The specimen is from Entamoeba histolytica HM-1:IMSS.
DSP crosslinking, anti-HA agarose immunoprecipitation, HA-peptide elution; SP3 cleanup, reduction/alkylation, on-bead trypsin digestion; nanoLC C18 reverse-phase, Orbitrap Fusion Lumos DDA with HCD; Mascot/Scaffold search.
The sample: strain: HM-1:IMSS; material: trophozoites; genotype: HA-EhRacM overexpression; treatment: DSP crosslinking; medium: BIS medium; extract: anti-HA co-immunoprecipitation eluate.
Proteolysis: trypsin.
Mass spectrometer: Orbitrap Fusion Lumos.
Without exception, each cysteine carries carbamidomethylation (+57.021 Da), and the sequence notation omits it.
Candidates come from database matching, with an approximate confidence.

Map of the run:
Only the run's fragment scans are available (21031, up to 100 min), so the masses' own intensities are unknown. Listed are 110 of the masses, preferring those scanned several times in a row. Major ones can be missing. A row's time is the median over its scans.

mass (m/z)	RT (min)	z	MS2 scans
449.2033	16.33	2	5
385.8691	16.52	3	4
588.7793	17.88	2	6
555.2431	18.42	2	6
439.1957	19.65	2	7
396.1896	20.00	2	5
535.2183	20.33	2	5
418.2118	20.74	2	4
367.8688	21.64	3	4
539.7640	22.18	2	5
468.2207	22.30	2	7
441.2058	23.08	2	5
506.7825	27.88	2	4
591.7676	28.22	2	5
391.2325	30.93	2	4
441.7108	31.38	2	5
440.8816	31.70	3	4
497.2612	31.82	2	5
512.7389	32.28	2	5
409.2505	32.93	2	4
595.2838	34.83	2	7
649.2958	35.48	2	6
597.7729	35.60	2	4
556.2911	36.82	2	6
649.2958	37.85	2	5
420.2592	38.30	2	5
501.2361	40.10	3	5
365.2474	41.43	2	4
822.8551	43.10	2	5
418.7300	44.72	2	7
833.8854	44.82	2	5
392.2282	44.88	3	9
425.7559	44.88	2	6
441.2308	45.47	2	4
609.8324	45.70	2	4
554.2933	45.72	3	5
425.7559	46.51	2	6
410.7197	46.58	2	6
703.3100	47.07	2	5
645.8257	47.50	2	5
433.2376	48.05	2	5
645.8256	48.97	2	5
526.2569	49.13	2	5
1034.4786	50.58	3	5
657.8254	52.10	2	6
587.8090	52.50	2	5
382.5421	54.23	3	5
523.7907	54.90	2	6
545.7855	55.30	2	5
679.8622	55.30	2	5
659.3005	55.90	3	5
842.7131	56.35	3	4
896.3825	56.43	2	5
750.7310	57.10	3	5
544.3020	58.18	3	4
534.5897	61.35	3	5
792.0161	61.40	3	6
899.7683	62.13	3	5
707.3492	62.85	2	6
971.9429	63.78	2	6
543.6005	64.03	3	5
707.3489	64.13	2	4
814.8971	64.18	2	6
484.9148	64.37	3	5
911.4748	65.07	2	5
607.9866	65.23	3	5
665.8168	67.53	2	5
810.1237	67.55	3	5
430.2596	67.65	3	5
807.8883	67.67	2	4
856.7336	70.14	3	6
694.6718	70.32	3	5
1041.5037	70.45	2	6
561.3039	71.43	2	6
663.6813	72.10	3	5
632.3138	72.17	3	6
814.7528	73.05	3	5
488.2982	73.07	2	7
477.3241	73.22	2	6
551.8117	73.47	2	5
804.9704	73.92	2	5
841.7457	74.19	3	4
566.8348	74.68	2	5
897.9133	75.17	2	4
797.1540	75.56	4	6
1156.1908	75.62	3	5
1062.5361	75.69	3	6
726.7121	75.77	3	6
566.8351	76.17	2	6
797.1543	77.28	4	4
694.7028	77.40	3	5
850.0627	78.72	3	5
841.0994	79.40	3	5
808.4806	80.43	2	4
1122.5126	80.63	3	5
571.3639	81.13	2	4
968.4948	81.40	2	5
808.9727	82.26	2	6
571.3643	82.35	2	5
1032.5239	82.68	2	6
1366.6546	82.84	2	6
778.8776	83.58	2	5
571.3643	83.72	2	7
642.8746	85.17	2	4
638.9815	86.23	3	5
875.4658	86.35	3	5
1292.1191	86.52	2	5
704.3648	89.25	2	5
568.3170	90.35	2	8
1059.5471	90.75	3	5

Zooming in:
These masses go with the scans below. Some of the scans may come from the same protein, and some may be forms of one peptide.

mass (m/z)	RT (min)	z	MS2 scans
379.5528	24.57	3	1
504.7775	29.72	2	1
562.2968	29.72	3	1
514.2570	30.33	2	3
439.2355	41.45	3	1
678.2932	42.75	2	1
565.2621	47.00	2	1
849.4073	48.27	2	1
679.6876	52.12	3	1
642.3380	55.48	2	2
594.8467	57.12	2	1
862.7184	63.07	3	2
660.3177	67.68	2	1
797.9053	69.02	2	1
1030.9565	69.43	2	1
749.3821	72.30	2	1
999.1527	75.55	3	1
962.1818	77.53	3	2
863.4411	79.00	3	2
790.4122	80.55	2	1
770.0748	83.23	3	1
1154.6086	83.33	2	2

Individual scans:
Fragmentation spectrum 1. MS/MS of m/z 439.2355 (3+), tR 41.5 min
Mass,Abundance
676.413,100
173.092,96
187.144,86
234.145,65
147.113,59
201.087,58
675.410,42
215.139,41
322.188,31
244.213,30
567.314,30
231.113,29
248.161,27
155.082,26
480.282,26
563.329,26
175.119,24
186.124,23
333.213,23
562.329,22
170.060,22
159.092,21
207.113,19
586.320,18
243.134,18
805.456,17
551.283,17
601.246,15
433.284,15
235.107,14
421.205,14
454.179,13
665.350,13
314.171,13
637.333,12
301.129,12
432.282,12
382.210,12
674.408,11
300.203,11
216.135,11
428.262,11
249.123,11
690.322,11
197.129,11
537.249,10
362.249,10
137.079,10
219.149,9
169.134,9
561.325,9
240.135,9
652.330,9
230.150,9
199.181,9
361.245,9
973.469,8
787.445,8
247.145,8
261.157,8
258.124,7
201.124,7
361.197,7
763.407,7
Best match: TIKENYSFVSK [almost certain, 99%]
Fragment matches: [(147.113, "y1"), (187.144, "a2"), (197.129, "b2-H2O"), (215.139, "b2"), (216.135, "y2-H2O"), (234.145, "y2"), (333.213, "y3"), (421.205, "SFVS internal"), (480.282, "y4"), (551.283, "y9++"), (567.314, "y5"), (586.320, "b5"), (973.469, "y8")]
Looks chimeric with: AELEALTK/2 at m/z 437.75, with b2 201.087, y2 248.161, b3 314.171, y3 361.245, y4 432.282, y5 561.325, y6 674.408

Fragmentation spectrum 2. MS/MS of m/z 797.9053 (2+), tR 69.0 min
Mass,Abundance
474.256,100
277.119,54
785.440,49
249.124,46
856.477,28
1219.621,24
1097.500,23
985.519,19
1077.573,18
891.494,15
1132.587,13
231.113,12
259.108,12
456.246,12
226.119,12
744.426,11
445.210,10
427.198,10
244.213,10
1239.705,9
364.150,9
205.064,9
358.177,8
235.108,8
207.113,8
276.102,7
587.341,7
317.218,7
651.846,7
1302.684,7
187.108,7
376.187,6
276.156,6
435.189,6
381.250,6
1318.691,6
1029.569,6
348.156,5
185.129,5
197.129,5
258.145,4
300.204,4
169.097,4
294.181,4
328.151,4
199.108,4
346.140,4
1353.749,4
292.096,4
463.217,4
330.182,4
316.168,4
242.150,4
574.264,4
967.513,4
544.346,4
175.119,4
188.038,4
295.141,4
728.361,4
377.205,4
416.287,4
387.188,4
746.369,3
Best match: EFVSFEAPTIPTEK [almost certain, 99%]
Fragment matches: [(169.097, "AP internal"), (187.108, "VS internal"), (199.108, "PT internal"), (207.113, "SF-CO internal"), (235.108, "SF internal"), (249.124, "a2"), (258.145, "y2-H2O"), (259.108, "b2-H2O"), (276.156, "y2"), (277.119, "b2"), (328.151, "PTE internal"), (346.140, "SFE-H2O internal"), (348.156, "FEA internal"), (358.177, "b3-H2O"), (364.150, "SFE internal"), (376.187, "b3"), (377.205, "y3"), (435.189, "SFEA internal"), (445.210, "b4-H2O"), (456.246, "y4-H2O"), (463.217, "b4"), (474.256, "y4"), (587.341, "y5"), (785.440, "y7"), (856.477, "y8"), (967.513, "y9-H2O"), (985.519, "y9"), (1132.587, "y10"), (1219.621, "y11"), (1318.691, "y12")]

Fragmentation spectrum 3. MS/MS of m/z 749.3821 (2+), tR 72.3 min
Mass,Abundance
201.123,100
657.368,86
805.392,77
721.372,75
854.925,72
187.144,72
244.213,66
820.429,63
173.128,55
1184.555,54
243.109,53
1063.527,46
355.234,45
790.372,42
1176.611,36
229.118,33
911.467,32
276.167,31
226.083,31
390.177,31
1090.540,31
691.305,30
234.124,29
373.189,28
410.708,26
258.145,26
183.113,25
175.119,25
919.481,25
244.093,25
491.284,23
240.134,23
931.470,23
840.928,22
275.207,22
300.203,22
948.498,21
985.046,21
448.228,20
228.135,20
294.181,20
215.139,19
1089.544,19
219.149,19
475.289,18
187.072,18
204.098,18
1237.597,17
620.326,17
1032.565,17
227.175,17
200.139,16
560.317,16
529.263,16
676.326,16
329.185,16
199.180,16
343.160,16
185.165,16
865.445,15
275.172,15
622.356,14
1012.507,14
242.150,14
Best match: LSIGDFNEFTVQK [almost certain, 99%]
Fragment matches: [(173.128, "a2"), (183.113, "b2-H2O"), (201.123, "b2"), (258.145, "y2-NH3"), (275.172, "y2"), (475.289, "y4"), (622.356, "y5"), (865.445, "y7"), (1012.507, "y8"), (1184.555, "y10")]
Looks chimeric with: DLYGNIVLSGGTSM[Oxidation]YPGINTR/3 at m/z 748.70, with y1 175.119, b2 229.118, y2 276.167, y5 560.317, y6 657.368, b6 676.326, y7 820.429

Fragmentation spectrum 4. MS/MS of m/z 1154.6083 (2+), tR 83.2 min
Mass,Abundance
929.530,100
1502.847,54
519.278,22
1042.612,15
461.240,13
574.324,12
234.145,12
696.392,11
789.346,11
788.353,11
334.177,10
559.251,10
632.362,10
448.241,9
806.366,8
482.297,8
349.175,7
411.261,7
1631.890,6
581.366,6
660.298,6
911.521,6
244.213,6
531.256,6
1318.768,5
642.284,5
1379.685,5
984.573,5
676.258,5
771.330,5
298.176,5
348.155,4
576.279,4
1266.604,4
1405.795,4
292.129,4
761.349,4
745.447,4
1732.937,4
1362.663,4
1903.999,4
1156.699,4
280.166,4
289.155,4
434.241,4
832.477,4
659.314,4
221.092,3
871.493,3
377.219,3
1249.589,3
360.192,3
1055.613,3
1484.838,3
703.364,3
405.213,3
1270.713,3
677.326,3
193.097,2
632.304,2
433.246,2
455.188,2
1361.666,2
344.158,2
Best match: IGYAGNTEPSYLIPSLIAVDSK [almost certain, 99%]
Fragment matches: [(193.097, "GY-CO internal"), (221.092, "GY internal"), (234.145, "y2"), (280.166, "IPS-H2O internal"), (292.129, "GYA internal"), (298.176, "IPS internal"), (334.177, "b3"), (344.158, "AGNT internal"), (348.155, "PSY internal"), (349.175, "y3"), (377.219, "a4"), (405.213, "b4"), (411.261, "LIPS internal"), (448.241, "y4"), (461.240, "PSYL internal"), (482.297, "PSLIA internal"), (519.278, "y5"), (559.251, "b6-NH3"), (574.324, "PSYLI internal"), (576.279, "b6"), (581.366, "PSLIAV internal"), (632.362, "y6"), (659.314, "b7-H2O"), (660.298, "b7-NH3"), (677.326, "b7"), (745.447, "y7"), (788.353, "b8-H2O"), (789.346, "b8-NH3"), (806.366, "b8"), (832.477, "y8"), (911.521, "y9-H2O"), (929.530, "y9"), (1042.612, "y10"), (1266.604, "b12"), (1318.768, "y12"), (1361.666, "b13-H2O"), (1362.663, "b13-NH3"), (1379.685, "b13"), (1405.795, "y13"), (1484.838, "y14-H2O"), (1502.847, "y14"), (1631.890, "y15"), (1732.937, "y16"), (1903.999, "y18")]

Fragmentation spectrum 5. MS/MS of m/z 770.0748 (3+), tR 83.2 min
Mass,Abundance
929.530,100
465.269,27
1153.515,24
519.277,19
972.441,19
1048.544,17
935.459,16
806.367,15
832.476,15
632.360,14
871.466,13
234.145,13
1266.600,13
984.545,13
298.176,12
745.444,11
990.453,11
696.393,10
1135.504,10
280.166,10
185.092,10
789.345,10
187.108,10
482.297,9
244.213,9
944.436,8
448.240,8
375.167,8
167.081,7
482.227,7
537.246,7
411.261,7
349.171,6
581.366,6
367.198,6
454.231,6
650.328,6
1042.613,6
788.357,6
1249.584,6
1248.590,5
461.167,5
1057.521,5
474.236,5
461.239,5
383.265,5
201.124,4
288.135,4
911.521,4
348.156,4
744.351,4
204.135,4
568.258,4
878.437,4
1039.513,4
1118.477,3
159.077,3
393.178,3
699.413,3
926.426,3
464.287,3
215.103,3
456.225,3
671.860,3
Same neutral mass as scan 4, at another charge and at about the same time. The peaks in common include scan 4's y3, y4, y5, y6, y7, y8, y9 and y10.
Best match: IGYAGNTEPSYLIPSLIAVDSK [almost certain, 99%]
Fragment matches: [(167.081, "PS-H2O internal"), (185.092, "PS internal"), (187.108, "VD-CO internal"), (201.124, "SL internal"), (215.103, "VD internal"), (234.145, "y2"), (280.166, "IPS-H2O internal"), (298.176, "IPS internal"), (348.156, "PSY internal"), (349.171, "y3"), (411.261, "LIPS internal"), (448.240, "y4"), (461.239, "PSYL internal"), (465.269, "y9++"), (482.297, "PSLIA internal"), (519.277, "y5"), (581.366, "PSLIAV internal"), (632.360, "y6"), (745.444, "y7"), (788.357, "b8-H2O"), (789.345, "b8-NH3"), (806.367, "b8"), (832.476, "y8"), (911.521, "y9-H2O"), (929.530, "y9"), (972.441, "b10-H2O"), (990.453, "b10"), (1042.613, "y10"), (1135.504, "b11-H2O"), (1153.515, "b11"), (1248.590, "b12-H2O"), (1249.584, "b12-NH3"), (1266.600, "b12")]

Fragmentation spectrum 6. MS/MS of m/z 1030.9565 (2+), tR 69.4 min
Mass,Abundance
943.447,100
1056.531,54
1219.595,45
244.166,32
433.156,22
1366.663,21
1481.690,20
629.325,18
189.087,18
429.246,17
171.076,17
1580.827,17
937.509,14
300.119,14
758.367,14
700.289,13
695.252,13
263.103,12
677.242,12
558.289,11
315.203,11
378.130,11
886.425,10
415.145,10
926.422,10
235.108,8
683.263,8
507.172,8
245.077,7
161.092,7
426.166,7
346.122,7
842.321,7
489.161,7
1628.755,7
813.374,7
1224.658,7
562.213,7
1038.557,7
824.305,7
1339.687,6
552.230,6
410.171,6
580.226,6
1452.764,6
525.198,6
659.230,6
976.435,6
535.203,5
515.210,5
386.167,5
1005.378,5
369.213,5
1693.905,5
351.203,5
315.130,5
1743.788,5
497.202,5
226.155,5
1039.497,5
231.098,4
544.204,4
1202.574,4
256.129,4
Best match: STEDFDFYIGQEAENAPK [almost certain, 99%]
Fragment matches: [(161.092, "a2"), (171.076, "b2-H2O"), (189.087, "b2"), (226.155, "y2-H2O"), (231.098, "TE internal"), (235.108, "DF-CO internal"), (244.166, "y2"), (245.077, "ED internal"), (263.103, "DF internal"), (300.119, "b3-H2O"), (315.130, "GQE internal"), (315.203, "y3"), (346.122, "TED internal"), (378.130, "DFD internal"), (386.167, "GQEA internal"), (410.171, "FDF internal"), (415.145, "b4-H2O"), (426.166, "DFY internal"), (429.246, "y4"), (433.156, "b4"), (507.172, "EDFD internal"), (525.198, "DFDF internal"), (552.230, "a5"), (558.289, "y5"), (562.213, "b5-H2O"), (580.226, "b5"), (629.325, "y6"), (677.242, "b6-H2O"), (695.252, "b6"), (758.367, "y7"), (824.305, "b7-H2O"), (842.321, "b7"), (886.425, "y8"), (926.422, "y9-NH3"), (943.447, "y9"), (1005.378, "b8"), (1039.497, "y10-NH3"), (1056.531, "y10"), (1202.574, "y11-NH3"), (1219.595, "y11"), (1366.663, "y12"), (1481.690, "y13"), (1628.755, "y14"), (1743.788, "y15")]

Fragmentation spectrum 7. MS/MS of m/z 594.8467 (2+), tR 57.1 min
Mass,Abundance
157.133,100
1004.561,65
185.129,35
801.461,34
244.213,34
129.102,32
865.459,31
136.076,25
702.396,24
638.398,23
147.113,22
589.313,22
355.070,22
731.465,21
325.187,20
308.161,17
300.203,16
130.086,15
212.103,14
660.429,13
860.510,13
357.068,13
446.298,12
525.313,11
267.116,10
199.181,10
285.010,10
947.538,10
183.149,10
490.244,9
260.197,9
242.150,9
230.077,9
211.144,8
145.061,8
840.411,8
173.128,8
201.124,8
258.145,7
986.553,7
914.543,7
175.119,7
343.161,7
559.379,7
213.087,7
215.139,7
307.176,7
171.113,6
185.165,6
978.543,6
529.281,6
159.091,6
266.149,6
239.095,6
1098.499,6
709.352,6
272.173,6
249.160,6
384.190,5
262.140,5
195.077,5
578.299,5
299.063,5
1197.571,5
Best match: ALGSEATLSVIK [almost certain, 99%]
Fragment matches: [(129.102, "y1-H2O"), (130.086, "y1-NH3"), (147.113, "y1"), (157.133, "a2"), (185.129, "b2"), (242.150, "b3"), (258.145, "LGS internal"), (260.197, "y2"), (446.298, "y4"), (559.379, "y5"), (660.429, "y6"), (731.465, "y7"), (860.510, "y8"), (947.538, "y9"), (986.553, "y10-H2O"), (1004.561, "y10")]
Looks chimeric with: NPLYIVAM[Oxidation]PR/2 at m/z 595.32, with y1 175.119, b2 212.103, y2 272.173, b3 325.187, y4 490.244, y5 589.313, y6 702.396, y7 865.459, y8 978.543

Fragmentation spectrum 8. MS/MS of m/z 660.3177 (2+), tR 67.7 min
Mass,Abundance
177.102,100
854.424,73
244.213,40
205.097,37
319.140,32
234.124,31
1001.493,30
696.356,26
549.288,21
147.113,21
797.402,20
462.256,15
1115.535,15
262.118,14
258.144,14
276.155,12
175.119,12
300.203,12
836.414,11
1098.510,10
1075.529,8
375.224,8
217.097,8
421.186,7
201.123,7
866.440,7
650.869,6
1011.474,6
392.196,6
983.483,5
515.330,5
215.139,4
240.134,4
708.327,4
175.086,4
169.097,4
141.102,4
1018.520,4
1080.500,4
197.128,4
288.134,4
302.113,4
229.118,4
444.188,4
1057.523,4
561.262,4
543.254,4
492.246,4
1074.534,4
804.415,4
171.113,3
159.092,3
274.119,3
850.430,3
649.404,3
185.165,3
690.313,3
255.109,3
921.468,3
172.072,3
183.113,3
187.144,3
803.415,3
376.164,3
Best match: GFNFGTFSSVEK [almost certain, 99%]
Fragment matches: [(147.113, "y1"), (177.102, "a2"), (201.123, "VE-CO internal"), (205.097, "b2"), (229.118, "VE internal"), (234.124, "FN-CO internal"), (258.144, "y2-H2O"), (262.118, "FN internal"), (276.155, "y2"), (302.113, "b3-NH3"), (319.140, "b3"), (375.224, "y3"), (462.256, "y4"), (492.246, "y9-H2O++"), (549.288, "y5"), (696.356, "y6"), (797.402, "y7"), (836.414, "y8-H2O"), (854.424, "y8"), (983.483, "y9-H2O"), (1001.493, "y9"), (1098.510, "y10-NH3"), (1115.535, "y10")]

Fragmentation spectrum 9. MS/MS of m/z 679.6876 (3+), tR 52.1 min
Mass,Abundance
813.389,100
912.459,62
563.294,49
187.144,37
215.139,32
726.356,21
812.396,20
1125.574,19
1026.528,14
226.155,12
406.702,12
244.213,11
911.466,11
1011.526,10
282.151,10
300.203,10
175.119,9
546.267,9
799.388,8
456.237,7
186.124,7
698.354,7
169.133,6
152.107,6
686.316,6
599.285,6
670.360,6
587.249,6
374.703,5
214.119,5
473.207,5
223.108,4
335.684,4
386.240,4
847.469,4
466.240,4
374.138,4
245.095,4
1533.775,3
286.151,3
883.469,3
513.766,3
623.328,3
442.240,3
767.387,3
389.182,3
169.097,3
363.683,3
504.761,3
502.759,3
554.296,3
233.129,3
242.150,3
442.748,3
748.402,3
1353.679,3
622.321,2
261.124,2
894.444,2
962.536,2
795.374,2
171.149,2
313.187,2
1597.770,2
Best match: LTPKPM[Oxidation]EVNVVSYPYQR [almost certain, 99%]
Fragment matches: [(175.119, "y1"), (186.124, "VN-CO internal"), (187.144, "a2"), (214.119, "VN internal"), (215.139, "b2"), (226.155, "PK internal"), (233.129, "YP-CO internal"), (245.095, "PM[Oxidation] internal"), (261.124, "YP internal"), (282.151, "y4++"), (286.151, "y2-NH3"), (313.187, "VNV internal"), (363.683, "y5++"), (374.138, "PM[Oxidation]E internal"), (389.182, "PYQ internal"), (466.240, "y3"), (473.207, "PM[Oxidation]EV internal"), (504.761, "b9-H2O++"), (513.766, "b9++"), (546.267, "y4-NH3"), (554.296, "b10-H2O++"), (563.294, "y4"), (587.249, "PM[Oxidation]EVN internal"), (599.285, "PKPM[Oxidation]E internal"), (686.316, "PM[Oxidation]EVNV internal"), (698.354, "PKPM[Oxidation]EV internal"), (726.356, "y5"), (767.387, "y13-CH4SO++"), (795.374, "y6-H2O"), (799.388, "y13++"), (813.389, "y6"), (894.444, "y7-H2O"), (912.459, "y7"), (962.536, "b9-CH4SO"), (1011.526, "y8"), (1026.528, "b9"), (1125.574, "y9"), (1353.679, "y11"), (1533.775, "y13-CH4SO"), (1597.770, "y13")]

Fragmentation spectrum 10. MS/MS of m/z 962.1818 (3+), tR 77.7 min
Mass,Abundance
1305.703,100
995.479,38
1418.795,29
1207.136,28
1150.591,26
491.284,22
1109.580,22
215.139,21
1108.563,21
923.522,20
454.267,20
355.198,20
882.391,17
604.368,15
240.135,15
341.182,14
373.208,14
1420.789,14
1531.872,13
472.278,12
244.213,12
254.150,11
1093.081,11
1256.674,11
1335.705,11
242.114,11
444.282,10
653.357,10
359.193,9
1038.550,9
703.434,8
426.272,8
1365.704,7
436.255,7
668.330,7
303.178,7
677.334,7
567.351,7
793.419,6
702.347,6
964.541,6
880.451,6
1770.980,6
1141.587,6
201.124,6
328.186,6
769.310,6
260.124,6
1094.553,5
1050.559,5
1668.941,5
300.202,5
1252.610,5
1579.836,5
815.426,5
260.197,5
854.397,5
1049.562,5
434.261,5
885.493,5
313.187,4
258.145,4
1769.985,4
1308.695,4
Best match: LTGTVIDSGDGVTHIIPVADGYVIGSSIK [almost certain, 99%]
Fragment matches: [(201.124, "TV internal"), (215.139, "b2"), (240.135, "GTV-H2O internal"), (242.114, "TGT-H2O internal"), (254.150, "b3-H2O"), (258.145, "GTV internal"), (260.124, "TGT internal"), (260.197, "y2"), (328.186, "VID internal"), (355.198, "b4-H2O"), (359.193, "TGTV internal"), (373.208, "b4"), (434.261, "y4"), (444.282, "a5"), (454.267, "b5-H2O"), (472.278, "b5"), (491.284, "y5"), (567.351, "b6-H2O"), (604.368, "y6"), (653.357, "y13++"), (668.330, "b14-H2O++"), (677.334, "b14++"), (703.434, "y7"), (885.493, "y17++"), (923.522, "y9"), (1038.550, "y10"), (1049.562, "y21++"), (1093.081, "y22++"), (1109.580, "y11"), (1141.587, "y23-H2O++"), (1150.591, "y23++"), (1207.136, "y24++"), (1256.674, "y25++"), (1305.703, "y13"), (1335.705, "y27++"), (1418.795, "y14"), (1531.872, "y15"), (1579.836, "b16"), (1668.941, "y16"), (1769.985, "y17"), (1770.980, "y17 13C")]

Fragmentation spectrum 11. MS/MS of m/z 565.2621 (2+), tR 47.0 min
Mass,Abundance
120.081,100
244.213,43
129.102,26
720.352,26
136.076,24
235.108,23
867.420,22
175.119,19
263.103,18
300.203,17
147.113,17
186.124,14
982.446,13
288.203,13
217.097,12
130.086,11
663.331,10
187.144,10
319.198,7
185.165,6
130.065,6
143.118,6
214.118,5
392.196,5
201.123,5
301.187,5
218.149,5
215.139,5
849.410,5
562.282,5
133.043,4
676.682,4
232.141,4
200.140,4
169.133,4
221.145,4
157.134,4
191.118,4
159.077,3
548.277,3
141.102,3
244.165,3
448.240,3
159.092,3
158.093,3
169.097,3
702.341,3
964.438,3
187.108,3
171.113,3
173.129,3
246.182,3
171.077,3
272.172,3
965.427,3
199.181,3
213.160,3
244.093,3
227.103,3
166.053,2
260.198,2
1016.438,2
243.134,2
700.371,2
Best match: FDFGTNETAK [almost certain, 99%]
Fragment matches: [(120.081, "immonium F"), (129.102, "y1-H2O"), (130.086, "y1-NH3"), (147.113, "y1"), (159.077, "GT internal"), (200.140, "y2-H2O"), (201.123, "y2-NH3"), (218.149, "y2"), (235.108, "a2"), (244.093, "NE internal"), (263.103, "b2"), (301.187, "y3-H2O"), (319.198, "y3"), (448.240, "y4"), (562.282, "y5"), (663.331, "y6"), (702.341, "y7-H2O"), (720.352, "y7"), (849.410, "y8-H2O"), (867.420, "y8"), (964.438, "y9-H2O"), (965.427, "y9-NH3"), (982.446, "y9")]

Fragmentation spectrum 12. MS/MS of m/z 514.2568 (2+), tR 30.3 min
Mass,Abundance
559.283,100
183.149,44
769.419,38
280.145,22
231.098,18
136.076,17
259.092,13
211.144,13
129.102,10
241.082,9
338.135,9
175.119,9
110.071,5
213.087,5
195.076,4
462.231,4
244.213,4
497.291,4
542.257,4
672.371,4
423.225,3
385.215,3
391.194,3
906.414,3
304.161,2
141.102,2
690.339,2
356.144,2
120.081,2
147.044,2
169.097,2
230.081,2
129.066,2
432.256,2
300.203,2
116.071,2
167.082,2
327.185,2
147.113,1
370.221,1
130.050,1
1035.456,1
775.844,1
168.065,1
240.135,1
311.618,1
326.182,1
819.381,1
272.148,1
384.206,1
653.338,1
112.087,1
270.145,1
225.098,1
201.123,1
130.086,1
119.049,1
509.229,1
Best match: EEPIPASER [almost certain, 99%]
Fragment matches: [(112.087, "immonium R-NH3"), (141.102, "PA-CO internal"), (169.097, "PA internal"), (175.119, "y1"), (183.149, "PI-CO internal"), (211.144, "PI internal"), (231.098, "a2"), (241.082, "b2-H2O"), (259.092, "b2"), (280.145, "y5++"), (304.161, "y2"), (338.135, "b3-H2O"), (356.144, "b3"), (385.215, "y7++"), (391.194, "y3"), (462.231, "y4"), (542.257, "y5-NH3"), (559.283, "y5"), (672.371, "y6"), (769.419, "y7")]

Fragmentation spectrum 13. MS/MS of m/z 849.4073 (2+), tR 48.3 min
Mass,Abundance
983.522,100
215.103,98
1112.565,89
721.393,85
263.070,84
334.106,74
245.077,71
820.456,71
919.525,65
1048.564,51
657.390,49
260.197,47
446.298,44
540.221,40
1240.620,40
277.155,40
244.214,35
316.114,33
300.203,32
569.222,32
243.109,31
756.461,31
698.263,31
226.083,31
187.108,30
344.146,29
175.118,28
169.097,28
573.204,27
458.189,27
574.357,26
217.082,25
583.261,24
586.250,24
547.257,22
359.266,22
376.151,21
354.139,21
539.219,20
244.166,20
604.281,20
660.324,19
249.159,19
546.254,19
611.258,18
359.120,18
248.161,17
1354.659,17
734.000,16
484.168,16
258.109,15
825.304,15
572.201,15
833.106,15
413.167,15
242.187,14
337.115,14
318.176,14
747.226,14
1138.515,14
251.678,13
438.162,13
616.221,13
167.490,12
Best match: VDENQEYVM[Oxidation]QSVIK [almost certain, 99%]
Fragment matches: [(187.108, "a2"), (215.103, "b2"), (242.187, "y2-H2O"), (260.197, "y2"), (344.146, "b3"), (359.120, "DEN internal"), (359.266, "y3"), (446.298, "y4"), (458.189, "b4"), (539.219, "EYVM[Oxidation] internal"), (569.222, "b5-NH3"), (574.357, "y5"), (586.250, "b5"), (657.390, "y6-CH4SO"), (698.263, "b6-NH3"), (721.393, "y6"), (756.461, "y7-CH4SO"), (820.456, "y7"), (919.525, "y8-CH4SO"), (983.522, "y8"), (1048.564, "y9-CH4SO"), (1112.565, "y9"), (1240.620, "y10"), (1354.659, "y11")]

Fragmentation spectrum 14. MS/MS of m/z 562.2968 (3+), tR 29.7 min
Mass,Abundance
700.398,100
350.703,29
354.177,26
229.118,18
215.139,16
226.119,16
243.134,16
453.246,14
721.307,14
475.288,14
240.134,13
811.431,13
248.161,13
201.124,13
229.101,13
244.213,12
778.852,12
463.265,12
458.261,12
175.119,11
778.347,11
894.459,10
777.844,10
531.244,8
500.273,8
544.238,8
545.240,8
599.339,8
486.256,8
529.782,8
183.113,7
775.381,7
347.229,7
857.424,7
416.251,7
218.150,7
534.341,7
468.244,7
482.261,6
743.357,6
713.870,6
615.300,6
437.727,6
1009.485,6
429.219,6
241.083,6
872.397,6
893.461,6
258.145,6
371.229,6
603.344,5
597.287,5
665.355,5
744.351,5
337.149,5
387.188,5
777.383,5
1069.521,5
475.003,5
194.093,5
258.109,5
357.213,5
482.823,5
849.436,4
Best match: IEKEVEEQPQQVTK [almost certain, 99%]
Fragment matches: [(183.113, "VT-H2O internal"), (201.124, "VT internal"), (215.139, "a2"), (226.119, "QP internal"), (229.118, "EV internal"), (240.134, "EK-H2O internal"), (243.134, "b2"), (248.161, "y2"), (258.109, "EQ internal"), (258.145, "EK internal"), (347.229, "y3"), (350.703, "y6++"), (354.177, "QPQ internal"), (357.213, "KEV internal"), (371.229, "b3"), (387.188, "EKE internal"), (429.219, "b7++"), (453.246, "PQQV internal"), (458.261, "y4-NH3"), (475.288, "y4"), (482.261, "b4-H2O"), (486.256, "EKEV internal"), (500.273, "b4"), (597.287, "b10-NH3++"), (599.339, "b5"), (603.344, "y5"), (700.398, "y6"), (811.431, "y7-NH3"), (857.424, "b7"), (1069.521, "y9-NH3")]

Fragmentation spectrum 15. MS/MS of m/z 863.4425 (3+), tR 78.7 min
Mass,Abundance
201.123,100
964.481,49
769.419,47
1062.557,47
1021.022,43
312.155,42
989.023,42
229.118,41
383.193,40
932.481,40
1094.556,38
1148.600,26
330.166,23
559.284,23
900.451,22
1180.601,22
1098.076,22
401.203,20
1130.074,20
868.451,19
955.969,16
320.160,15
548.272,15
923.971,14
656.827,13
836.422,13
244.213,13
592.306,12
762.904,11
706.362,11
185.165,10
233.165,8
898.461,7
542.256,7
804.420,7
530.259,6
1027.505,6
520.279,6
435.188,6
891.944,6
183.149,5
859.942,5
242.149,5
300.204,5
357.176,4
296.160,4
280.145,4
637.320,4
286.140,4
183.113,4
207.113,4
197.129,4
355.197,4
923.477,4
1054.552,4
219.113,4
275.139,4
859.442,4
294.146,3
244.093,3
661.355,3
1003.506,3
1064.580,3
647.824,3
Compared with scan 12, the neutral mass is about 1560.81 Da heavier. The peaks in common include scan 12's y5, y5++ and y7.
Best match: DITAFIQQM[Oxidation]LVEREEPIPASER [almost certain, 99%]
Fragment matches: [(201.123, "a2"), (219.113, "AF internal"), (229.118, "b2"), (242.149, "IQ internal"), (280.145, "y5++"), (312.155, "b3-H2O"), (320.160, "TAF internal"), (330.166, "b3"), (383.193, "b4-H2O"), (401.203, "b4"), (520.279, "a5"), (530.259, "b5-H2O"), (542.256, "y5-NH3"), (548.272, "b5"), (559.284, "y5"), (592.306, "y10++"), (647.824, "y11-H2O++"), (656.827, "y11++"), (661.355, "b6"), (706.362, "y12++"), (762.904, "y13++"), (769.419, "y7"), (804.420, "y14-CH4SO++"), (836.422, "y14++"), (868.451, "y15-CH4SO++"), (891.944, "y15-NH3++"), (898.461, "y8"), (900.451, "y15++"), (932.481, "y16-CH4SO++"), (955.969, "y16-NH3++"), (964.481, "y16++"), (989.023, "y17-CH4SO++"), (1021.022, "y17++"), (1027.505, "y9"), (1062.557, "y18-CH4SO++"), (1094.556, "y18++"), (1098.076, "y19-CH4SO++"), (1130.074, "y19++"), (1148.600, "y20-CH4SO++"), (1180.601, "y20++")]

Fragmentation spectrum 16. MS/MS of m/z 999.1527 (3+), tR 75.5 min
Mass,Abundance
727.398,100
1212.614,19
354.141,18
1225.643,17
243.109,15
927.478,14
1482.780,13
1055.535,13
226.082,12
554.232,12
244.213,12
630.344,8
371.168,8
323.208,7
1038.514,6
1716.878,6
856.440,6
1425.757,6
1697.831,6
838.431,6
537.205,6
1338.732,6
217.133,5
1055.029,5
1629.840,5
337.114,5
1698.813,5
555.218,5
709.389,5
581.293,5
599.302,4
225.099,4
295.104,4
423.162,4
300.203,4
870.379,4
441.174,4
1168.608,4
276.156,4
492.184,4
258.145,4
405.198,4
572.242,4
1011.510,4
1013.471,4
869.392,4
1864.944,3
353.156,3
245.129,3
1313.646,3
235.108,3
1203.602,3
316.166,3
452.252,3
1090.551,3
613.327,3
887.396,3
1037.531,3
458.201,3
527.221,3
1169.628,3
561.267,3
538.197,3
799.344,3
Best match: QNQSNPFASGTFSFGSLGLQAEPPKEEK [almost certain, 99%]
Fragment matches: [(217.133, "PF-CO internal"), (225.099, "b2-H2O"), (226.082, "b2-NH3"), (235.108, "FS internal"), (243.109, "b2"), (245.129, "PF internal"), (258.145, "y2-H2O"), (276.156, "y2"), (316.166, "PFA internal"), (323.208, "PPK internal"), (353.156, "b3-H2O"), (354.141, "b3-NH3"), (371.168, "b3"), (405.198, "y3"), (441.174, "b4-NH3"), (452.252, "EPPK internal"), (458.201, "b4"), (554.232, "b5-H2O"), (555.218, "b5-NH3"), (561.267, "PFASGT internal"), (572.242, "b5"), (581.293, "PPKEE internal"), (613.327, "y11++"), (630.344, "y5"), (709.389, "y6-H2O"), (727.398, "y6"), (799.344, "b7-NH3"), (838.431, "y7-H2O"), (856.440, "y7"), (869.392, "b8-H2O"), (870.379, "b8-NH3"), (887.396, "b8"), (927.478, "y8"), (1011.510, "y19++"), (1037.531, "y9-H2O"), (1038.514, "y9-NH3"), (1055.029, "y20++"), (1055.535, "y9"), (1090.551, "y21++"), (1203.602, "y23-H2O++"), (1212.614, "y23++"), (1225.643, "y11"), (1338.732, "y12"), (1425.757, "y13"), (1482.780, "y14"), (1629.840, "y15"), (1716.878, "y16")]

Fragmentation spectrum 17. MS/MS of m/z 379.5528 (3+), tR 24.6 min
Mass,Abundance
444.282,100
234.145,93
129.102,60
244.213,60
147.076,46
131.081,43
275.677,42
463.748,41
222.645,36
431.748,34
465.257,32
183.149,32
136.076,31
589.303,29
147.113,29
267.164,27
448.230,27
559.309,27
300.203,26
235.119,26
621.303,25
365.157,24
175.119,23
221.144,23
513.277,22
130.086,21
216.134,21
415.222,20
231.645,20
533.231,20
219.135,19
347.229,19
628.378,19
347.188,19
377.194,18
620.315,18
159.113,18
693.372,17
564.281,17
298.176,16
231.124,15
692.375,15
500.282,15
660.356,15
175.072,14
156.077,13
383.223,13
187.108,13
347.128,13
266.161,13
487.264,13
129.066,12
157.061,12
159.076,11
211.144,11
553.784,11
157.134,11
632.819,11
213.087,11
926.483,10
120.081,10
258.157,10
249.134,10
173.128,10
Best match: KHQAIDPISK [almost certain, 99%]
Fragment matches: [(129.102, "y1-H2O"), (130.086, "y1-NH3"), (147.113, "y1"), (216.134, "y2-H2O"), (222.645, "y4++"), (234.145, "y2"), (249.134, "b2-NH3"), (266.161, "b2"), (298.176, "PIS internal"), (347.188, "b6++"), (347.229, "y3"), (377.194, "b3-NH3"), (444.282, "y4"), (448.230, "b4-NH3"), (465.257, "b4"), (487.264, "b9-NH3++"), (559.309, "y5"), (693.372, "b6")]

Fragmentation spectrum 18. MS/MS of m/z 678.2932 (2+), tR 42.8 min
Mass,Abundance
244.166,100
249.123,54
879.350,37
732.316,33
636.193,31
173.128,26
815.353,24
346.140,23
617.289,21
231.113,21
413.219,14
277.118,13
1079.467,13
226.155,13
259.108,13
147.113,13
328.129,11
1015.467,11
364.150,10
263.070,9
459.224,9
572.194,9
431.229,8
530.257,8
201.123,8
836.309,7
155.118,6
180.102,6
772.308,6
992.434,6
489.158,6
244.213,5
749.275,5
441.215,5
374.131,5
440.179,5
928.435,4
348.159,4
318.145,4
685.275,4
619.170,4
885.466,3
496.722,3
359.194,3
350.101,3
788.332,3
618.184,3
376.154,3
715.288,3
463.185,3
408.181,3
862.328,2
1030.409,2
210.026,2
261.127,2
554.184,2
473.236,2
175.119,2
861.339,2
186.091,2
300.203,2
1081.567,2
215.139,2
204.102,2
Best match: EFSIM[Oxidation]DSGNDPK [almost certain, 99%]
Fragment matches: [(147.113, "y1"), (173.128, "SI-CO internal"), (201.123, "SI internal"), (226.155, "y2-H2O"), (244.166, "y2"), (249.123, "a2"), (259.108, "b2-H2O"), (261.127, "IM[Oxidation] internal"), (263.070, "M[Oxidation]D internal"), (277.118, "b2"), (346.140, "b3-H2O"), (348.159, "SIM[Oxidation] internal"), (350.101, "M[Oxidation]DS internal"), (359.194, "y3"), (364.150, "b3"), (374.131, "DSGN internal"), (376.154, "IM[Oxidation]D internal"), (408.181, "y8-CH4SO++"), (440.179, "y8++"), (459.224, "b4-H2O"), (463.185, "SIM[Oxidation]D internal"), (473.236, "y4"), (496.722, "y9++"), (530.257, "y5"), (617.289, "y6"), (715.288, "y7-NH3"), (732.316, "y7"), (815.353, "y8-CH4SO"), (861.339, "y8-H2O"), (862.328, "y8-NH3"), (879.350, "y8"), (928.435, "y9-CH4SO"), (992.434, "y9"), (1015.467, "y10-CH4SO"), (1079.467, "y10")]

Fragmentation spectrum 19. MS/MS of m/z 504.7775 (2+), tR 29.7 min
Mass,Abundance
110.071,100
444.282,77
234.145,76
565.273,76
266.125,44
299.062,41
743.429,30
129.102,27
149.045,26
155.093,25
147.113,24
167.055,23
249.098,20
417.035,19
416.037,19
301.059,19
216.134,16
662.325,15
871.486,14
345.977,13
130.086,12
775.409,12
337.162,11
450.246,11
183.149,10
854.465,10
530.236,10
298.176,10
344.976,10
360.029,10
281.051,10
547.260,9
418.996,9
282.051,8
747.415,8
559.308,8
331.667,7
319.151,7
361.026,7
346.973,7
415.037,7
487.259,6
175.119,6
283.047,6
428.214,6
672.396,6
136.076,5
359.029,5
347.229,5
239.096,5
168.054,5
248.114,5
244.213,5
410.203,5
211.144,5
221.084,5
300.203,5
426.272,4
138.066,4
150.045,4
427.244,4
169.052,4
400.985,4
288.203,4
Against scan 17, this peptide measures about 128.10 Da lighter. The peaks in common include that scan's y1, y2, y3, y4 and y5. Shifted by that mass: that scan's b4 to 337.162 (b3 here), b6 to 565.273 (b5 here).
Best match: HQAIDPISK [almost certain, 99%]
Fragment matches: [(110.071, "immonium H"), (129.102, "y1-H2O"), (130.086, "y1-NH3"), (147.113, "y1"), (183.149, "PI-CO internal"), (211.144, "PI internal"), (216.134, "y2-H2O"), (234.145, "y2"), (248.114, "b2-H2O"), (249.098, "b2-NH3"), (266.125, "b2"), (298.176, "PIS internal"), (319.151, "b3-H2O"), (331.667, "b6++"), (337.162, "b3"), (347.229, "y3"), (426.272, "y4-H2O"), (427.244, "y8-H2O++"), (428.214, "QAID internal"), (444.282, "y4"), (450.246, "b4"), (547.260, "b5-H2O"), (559.308, "y5"), (565.273, "b5"), (662.325, "b6"), (672.396, "y6"), (743.429, "y7"), (747.415, "a7"), (775.409, "b7"), (854.465, "y8-NH3"), (871.486, "y8")]

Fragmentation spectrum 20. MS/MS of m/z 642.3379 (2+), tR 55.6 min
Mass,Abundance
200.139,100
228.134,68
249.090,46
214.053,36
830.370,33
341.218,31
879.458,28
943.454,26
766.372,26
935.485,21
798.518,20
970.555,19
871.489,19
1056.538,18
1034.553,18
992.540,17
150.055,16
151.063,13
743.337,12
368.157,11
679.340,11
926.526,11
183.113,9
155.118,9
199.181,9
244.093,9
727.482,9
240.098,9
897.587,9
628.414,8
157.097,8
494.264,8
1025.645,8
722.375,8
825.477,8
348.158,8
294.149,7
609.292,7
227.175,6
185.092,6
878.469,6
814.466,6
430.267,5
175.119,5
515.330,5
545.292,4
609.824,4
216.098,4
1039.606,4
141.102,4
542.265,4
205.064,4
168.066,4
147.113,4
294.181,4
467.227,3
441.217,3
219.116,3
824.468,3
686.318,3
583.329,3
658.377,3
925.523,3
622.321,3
Best match: NIILSGGSTM[Oxidation]FK [almost certain, 99%]
Fragment matches: [(147.113, "y1"), (200.139, "a2"), (228.134, "b2"), (294.181, "y2"), (341.218, "b3"), (441.217, "y3"), (542.265, "y4"), (622.321, "y6-CH4SO"), (679.340, "y7-CH4SO"), (686.318, "y6"), (743.337, "y7"), (766.372, "y8-CH4SO"), (830.370, "y8"), (879.458, "y9-CH4SO"), (943.454, "y9"), (992.540, "y10-CH4SO"), (1056.538, "y10")]
Looks chimeric with: TM[Oxidation]VGGVIDSLM[Oxidation]K/2 at m/z 641.82, with b2 249.090, y2 294.149, b3 348.158, y4 494.264, y5 609.292, y6 722.375, y8 878.469, y9 935.485, y10 1034.553

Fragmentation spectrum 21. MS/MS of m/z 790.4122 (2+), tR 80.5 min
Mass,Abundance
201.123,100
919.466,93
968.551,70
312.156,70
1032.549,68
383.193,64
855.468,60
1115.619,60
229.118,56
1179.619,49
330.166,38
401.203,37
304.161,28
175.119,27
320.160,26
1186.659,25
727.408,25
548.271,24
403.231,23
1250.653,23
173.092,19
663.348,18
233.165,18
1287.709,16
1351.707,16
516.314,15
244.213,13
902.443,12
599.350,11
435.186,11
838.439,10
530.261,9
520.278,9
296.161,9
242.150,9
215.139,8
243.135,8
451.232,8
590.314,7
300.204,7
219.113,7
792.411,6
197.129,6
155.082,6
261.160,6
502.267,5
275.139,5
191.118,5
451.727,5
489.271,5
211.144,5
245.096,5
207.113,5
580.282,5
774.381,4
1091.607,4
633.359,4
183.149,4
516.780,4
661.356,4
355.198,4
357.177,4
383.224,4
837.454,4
Relative to scan 15, this peptide measures about 1008.50 Da lighter. Recurring here: that scan's b2, b3, b4, b5 and b6. Moved by the same mass, divided by the ion's charge: that scan's y17++ to 516.780 (y8++ here), y18++ to 590.314 (y9++ here).
Best match: DITAFIQQM[Oxidation]LVER [almost certain, 99%]
Fragment matches: [(155.082, "TA-H2O internal"), (173.092, "TA internal"), (175.119, "y1"), (191.118, "AF-CO internal"), (197.129, "IT-H2O internal"), (201.123, "a2"), (215.139, "IT internal"), (219.113, "AF internal"), (229.118, "b2"), (233.165, "FI-CO internal"), (242.150, "IQ internal"), (261.160, "FI internal"), (304.161, "y2"), (312.156, "b3-H2O"), (320.160, "TAF internal"), (330.166, "b3"), (383.193, "b4-H2O"), (401.203, "b4"), (403.231, "y3"), (451.232, "y7-H2O++"), (451.727, "y7-NH3++"), (516.314, "y4"), (516.780, "y8++"), (520.278, "a5"), (530.261, "b5-H2O"), (548.271, "b5"), (590.314, "y9++"), (599.350, "y5-CH4SO"), (633.359, "a6"), (661.356, "b6"), (663.348, "y5"), (727.408, "y6-CH4SO"), (774.381, "y6-NH3"), (855.468, "y7-CH4SO"), (902.443, "y7-NH3"), (919.466, "y7"), (968.551, "y8-CH4SO"), (1032.549, "y8"), (1115.619, "y9-CH4SO"), (1179.619, "y9"), (1186.659, "y10-CH4SO"), (1250.653, "y10"), (1287.709, "y11-CH4SO"), (1351.707, "y11")]

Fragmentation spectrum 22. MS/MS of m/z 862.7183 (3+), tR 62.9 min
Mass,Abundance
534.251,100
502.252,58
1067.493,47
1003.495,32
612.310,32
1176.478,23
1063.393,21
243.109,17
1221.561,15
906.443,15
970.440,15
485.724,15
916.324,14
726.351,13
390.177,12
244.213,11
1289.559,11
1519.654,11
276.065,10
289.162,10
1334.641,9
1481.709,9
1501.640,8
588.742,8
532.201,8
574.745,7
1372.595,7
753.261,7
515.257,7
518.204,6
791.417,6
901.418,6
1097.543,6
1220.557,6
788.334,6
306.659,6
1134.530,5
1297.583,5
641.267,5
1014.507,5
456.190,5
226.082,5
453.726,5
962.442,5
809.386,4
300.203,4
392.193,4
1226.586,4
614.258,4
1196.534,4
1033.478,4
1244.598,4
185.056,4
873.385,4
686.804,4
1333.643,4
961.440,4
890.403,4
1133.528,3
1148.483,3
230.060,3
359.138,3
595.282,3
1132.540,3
Best match: CDPQDHYFLLTEPPM[Oxidation]NPPENR [almost certain, 99%]
Fragment matches: [(276.065, "b2"), (289.162, "y2"), (306.659, "y5++"), (359.138, "PM[Oxidation]N internal"), (453.726, "y8-CH4SO++"), (456.190, "PPM[Oxidation]N internal"), (485.724, "y8++"), (502.252, "y9-CH4SO++"), (515.257, "y4"), (532.201, "b8++"), (534.251, "y9++"), (588.742, "b9++"), (595.282, "y5-NH3"), (612.310, "y5"), (641.267, "PQDHY internal"), (686.804, "b11-H2O++"), (726.351, "y6"), (753.261, "b6"), (788.334, "PQDHYF internal"), (809.386, "y7-CH4SO"), (873.385, "y7"), (906.443, "y8-CH4SO"), (916.324, "b7"), (970.440, "y8"), (1003.495, "y9-CH4SO"), (1063.393, "b8"), (1067.493, "y9"), (1132.540, "y10-CH4SO"), (1148.483, "a9"), (1176.478, "b9"), (1196.534, "y10"), (1289.559, "b10"), (1297.583, "y11"), (1372.595, "b11-H2O"), (1501.640, "b12-H2O"), (1519.654, "b12")]

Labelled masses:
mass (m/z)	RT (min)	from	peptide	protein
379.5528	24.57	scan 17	KHQAIDPISK	Actin-related protein 3, putative (C4LWT9)
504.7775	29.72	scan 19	HQAIDPISK	Actin-related protein 3, putative (C4LWT9)
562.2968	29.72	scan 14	IEKEVEEQPQQVTK	Uncharacterized protein (C4M1L6)
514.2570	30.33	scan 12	EEPIPASER	Actin-related protein 3, putative (C4LWT9)
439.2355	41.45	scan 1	TIKENYSFVSK	Actin-related protein 3, putative (C4LWT9)
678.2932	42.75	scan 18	EFSIM[Oxidation]DSGNDPK	Actin-related protein 3, putative (C4LWT9)
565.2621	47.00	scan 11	FDFGTNETAK	Uncharacterized protein (C4M1L6)
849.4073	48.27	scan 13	VDENQEYVM[Oxidation]QSVIK	Uncharacterized protein (C4M1L6)
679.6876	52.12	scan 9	LTPKPM[Oxidation]EVNVVSYPYQR	Actin-related protein 3, putative (C4LWT9)
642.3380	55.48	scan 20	NIILSGGSTM[Oxidation]FK	Actin-related protein 3, putative (C4LWT9)
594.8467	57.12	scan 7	ALGSEATLSVIK	Uncharacterized protein (C4M1L6)
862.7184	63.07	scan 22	CDPQDHYFLLTEPPM[Oxidation]NPPENR	Actin-related protein 3, putative (C4LWT9)
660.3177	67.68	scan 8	GFNFGTFSSVEK	Uncharacterized protein (C4M1L6)
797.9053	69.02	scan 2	EFVSFEAPTIPTEK	Uncharacterized protein (C4M1L6)
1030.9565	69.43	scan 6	STEDFDFYIGQEAENAPK	Actin-related protein 3, putative (C4LWT9)
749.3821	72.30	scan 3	LSIGDFNEFTVQK	Uncharacterized protein (C4M1L6)
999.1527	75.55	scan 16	QNQSNPFASGTFSFGSLGLQAEPPKEEK	Uncharacterized protein (C4M1L6)
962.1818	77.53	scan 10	LTGTVIDSGDGVTHIIPVADGYVIGSSIK	Actin-related protein 3, putative (C4LWT9)
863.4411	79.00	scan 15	DITAFIQQM[Oxidation]LVEREEPIPASER	Actin-related protein 3, putative (C4LWT9)
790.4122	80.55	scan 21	DITAFIQQM[Oxidation]LVER	Actin-related protein 3, putative (C4LWT9)
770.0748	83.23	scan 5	IGYAGNTEPSYLIPSLIAVDSK	Actin-related protein 3, putative (C4LWT9)
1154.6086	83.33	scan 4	IGYAGNTEPSYLIPSLIAVDSK	Actin-related protein 3, putative (C4LWT9)

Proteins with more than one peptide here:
- Scans 1, 4, 5, 6, 9, 10, 12, 15, 17, 18, 19, 20, 21 and 22: 13 peptides of Actin-related protein 3, putative (EHI_198930, C4LWT9). These scans cover residues 18-39, 48-65, 98-118, 160-188, 196-217, 223-233, 238-249, 254-263, 317-328 and 357-373 of its 416 residues.
- Scans 2, 3, 7, 8, 11, 13, 14 and 16: 8 peptides of Uncharacterized protein (EHI_085060, C4M1L6). These scans cover residues 131-143, 202-243, 262-275, 304-313, 331-342, 561-574 and 595-606 of its 685 residues.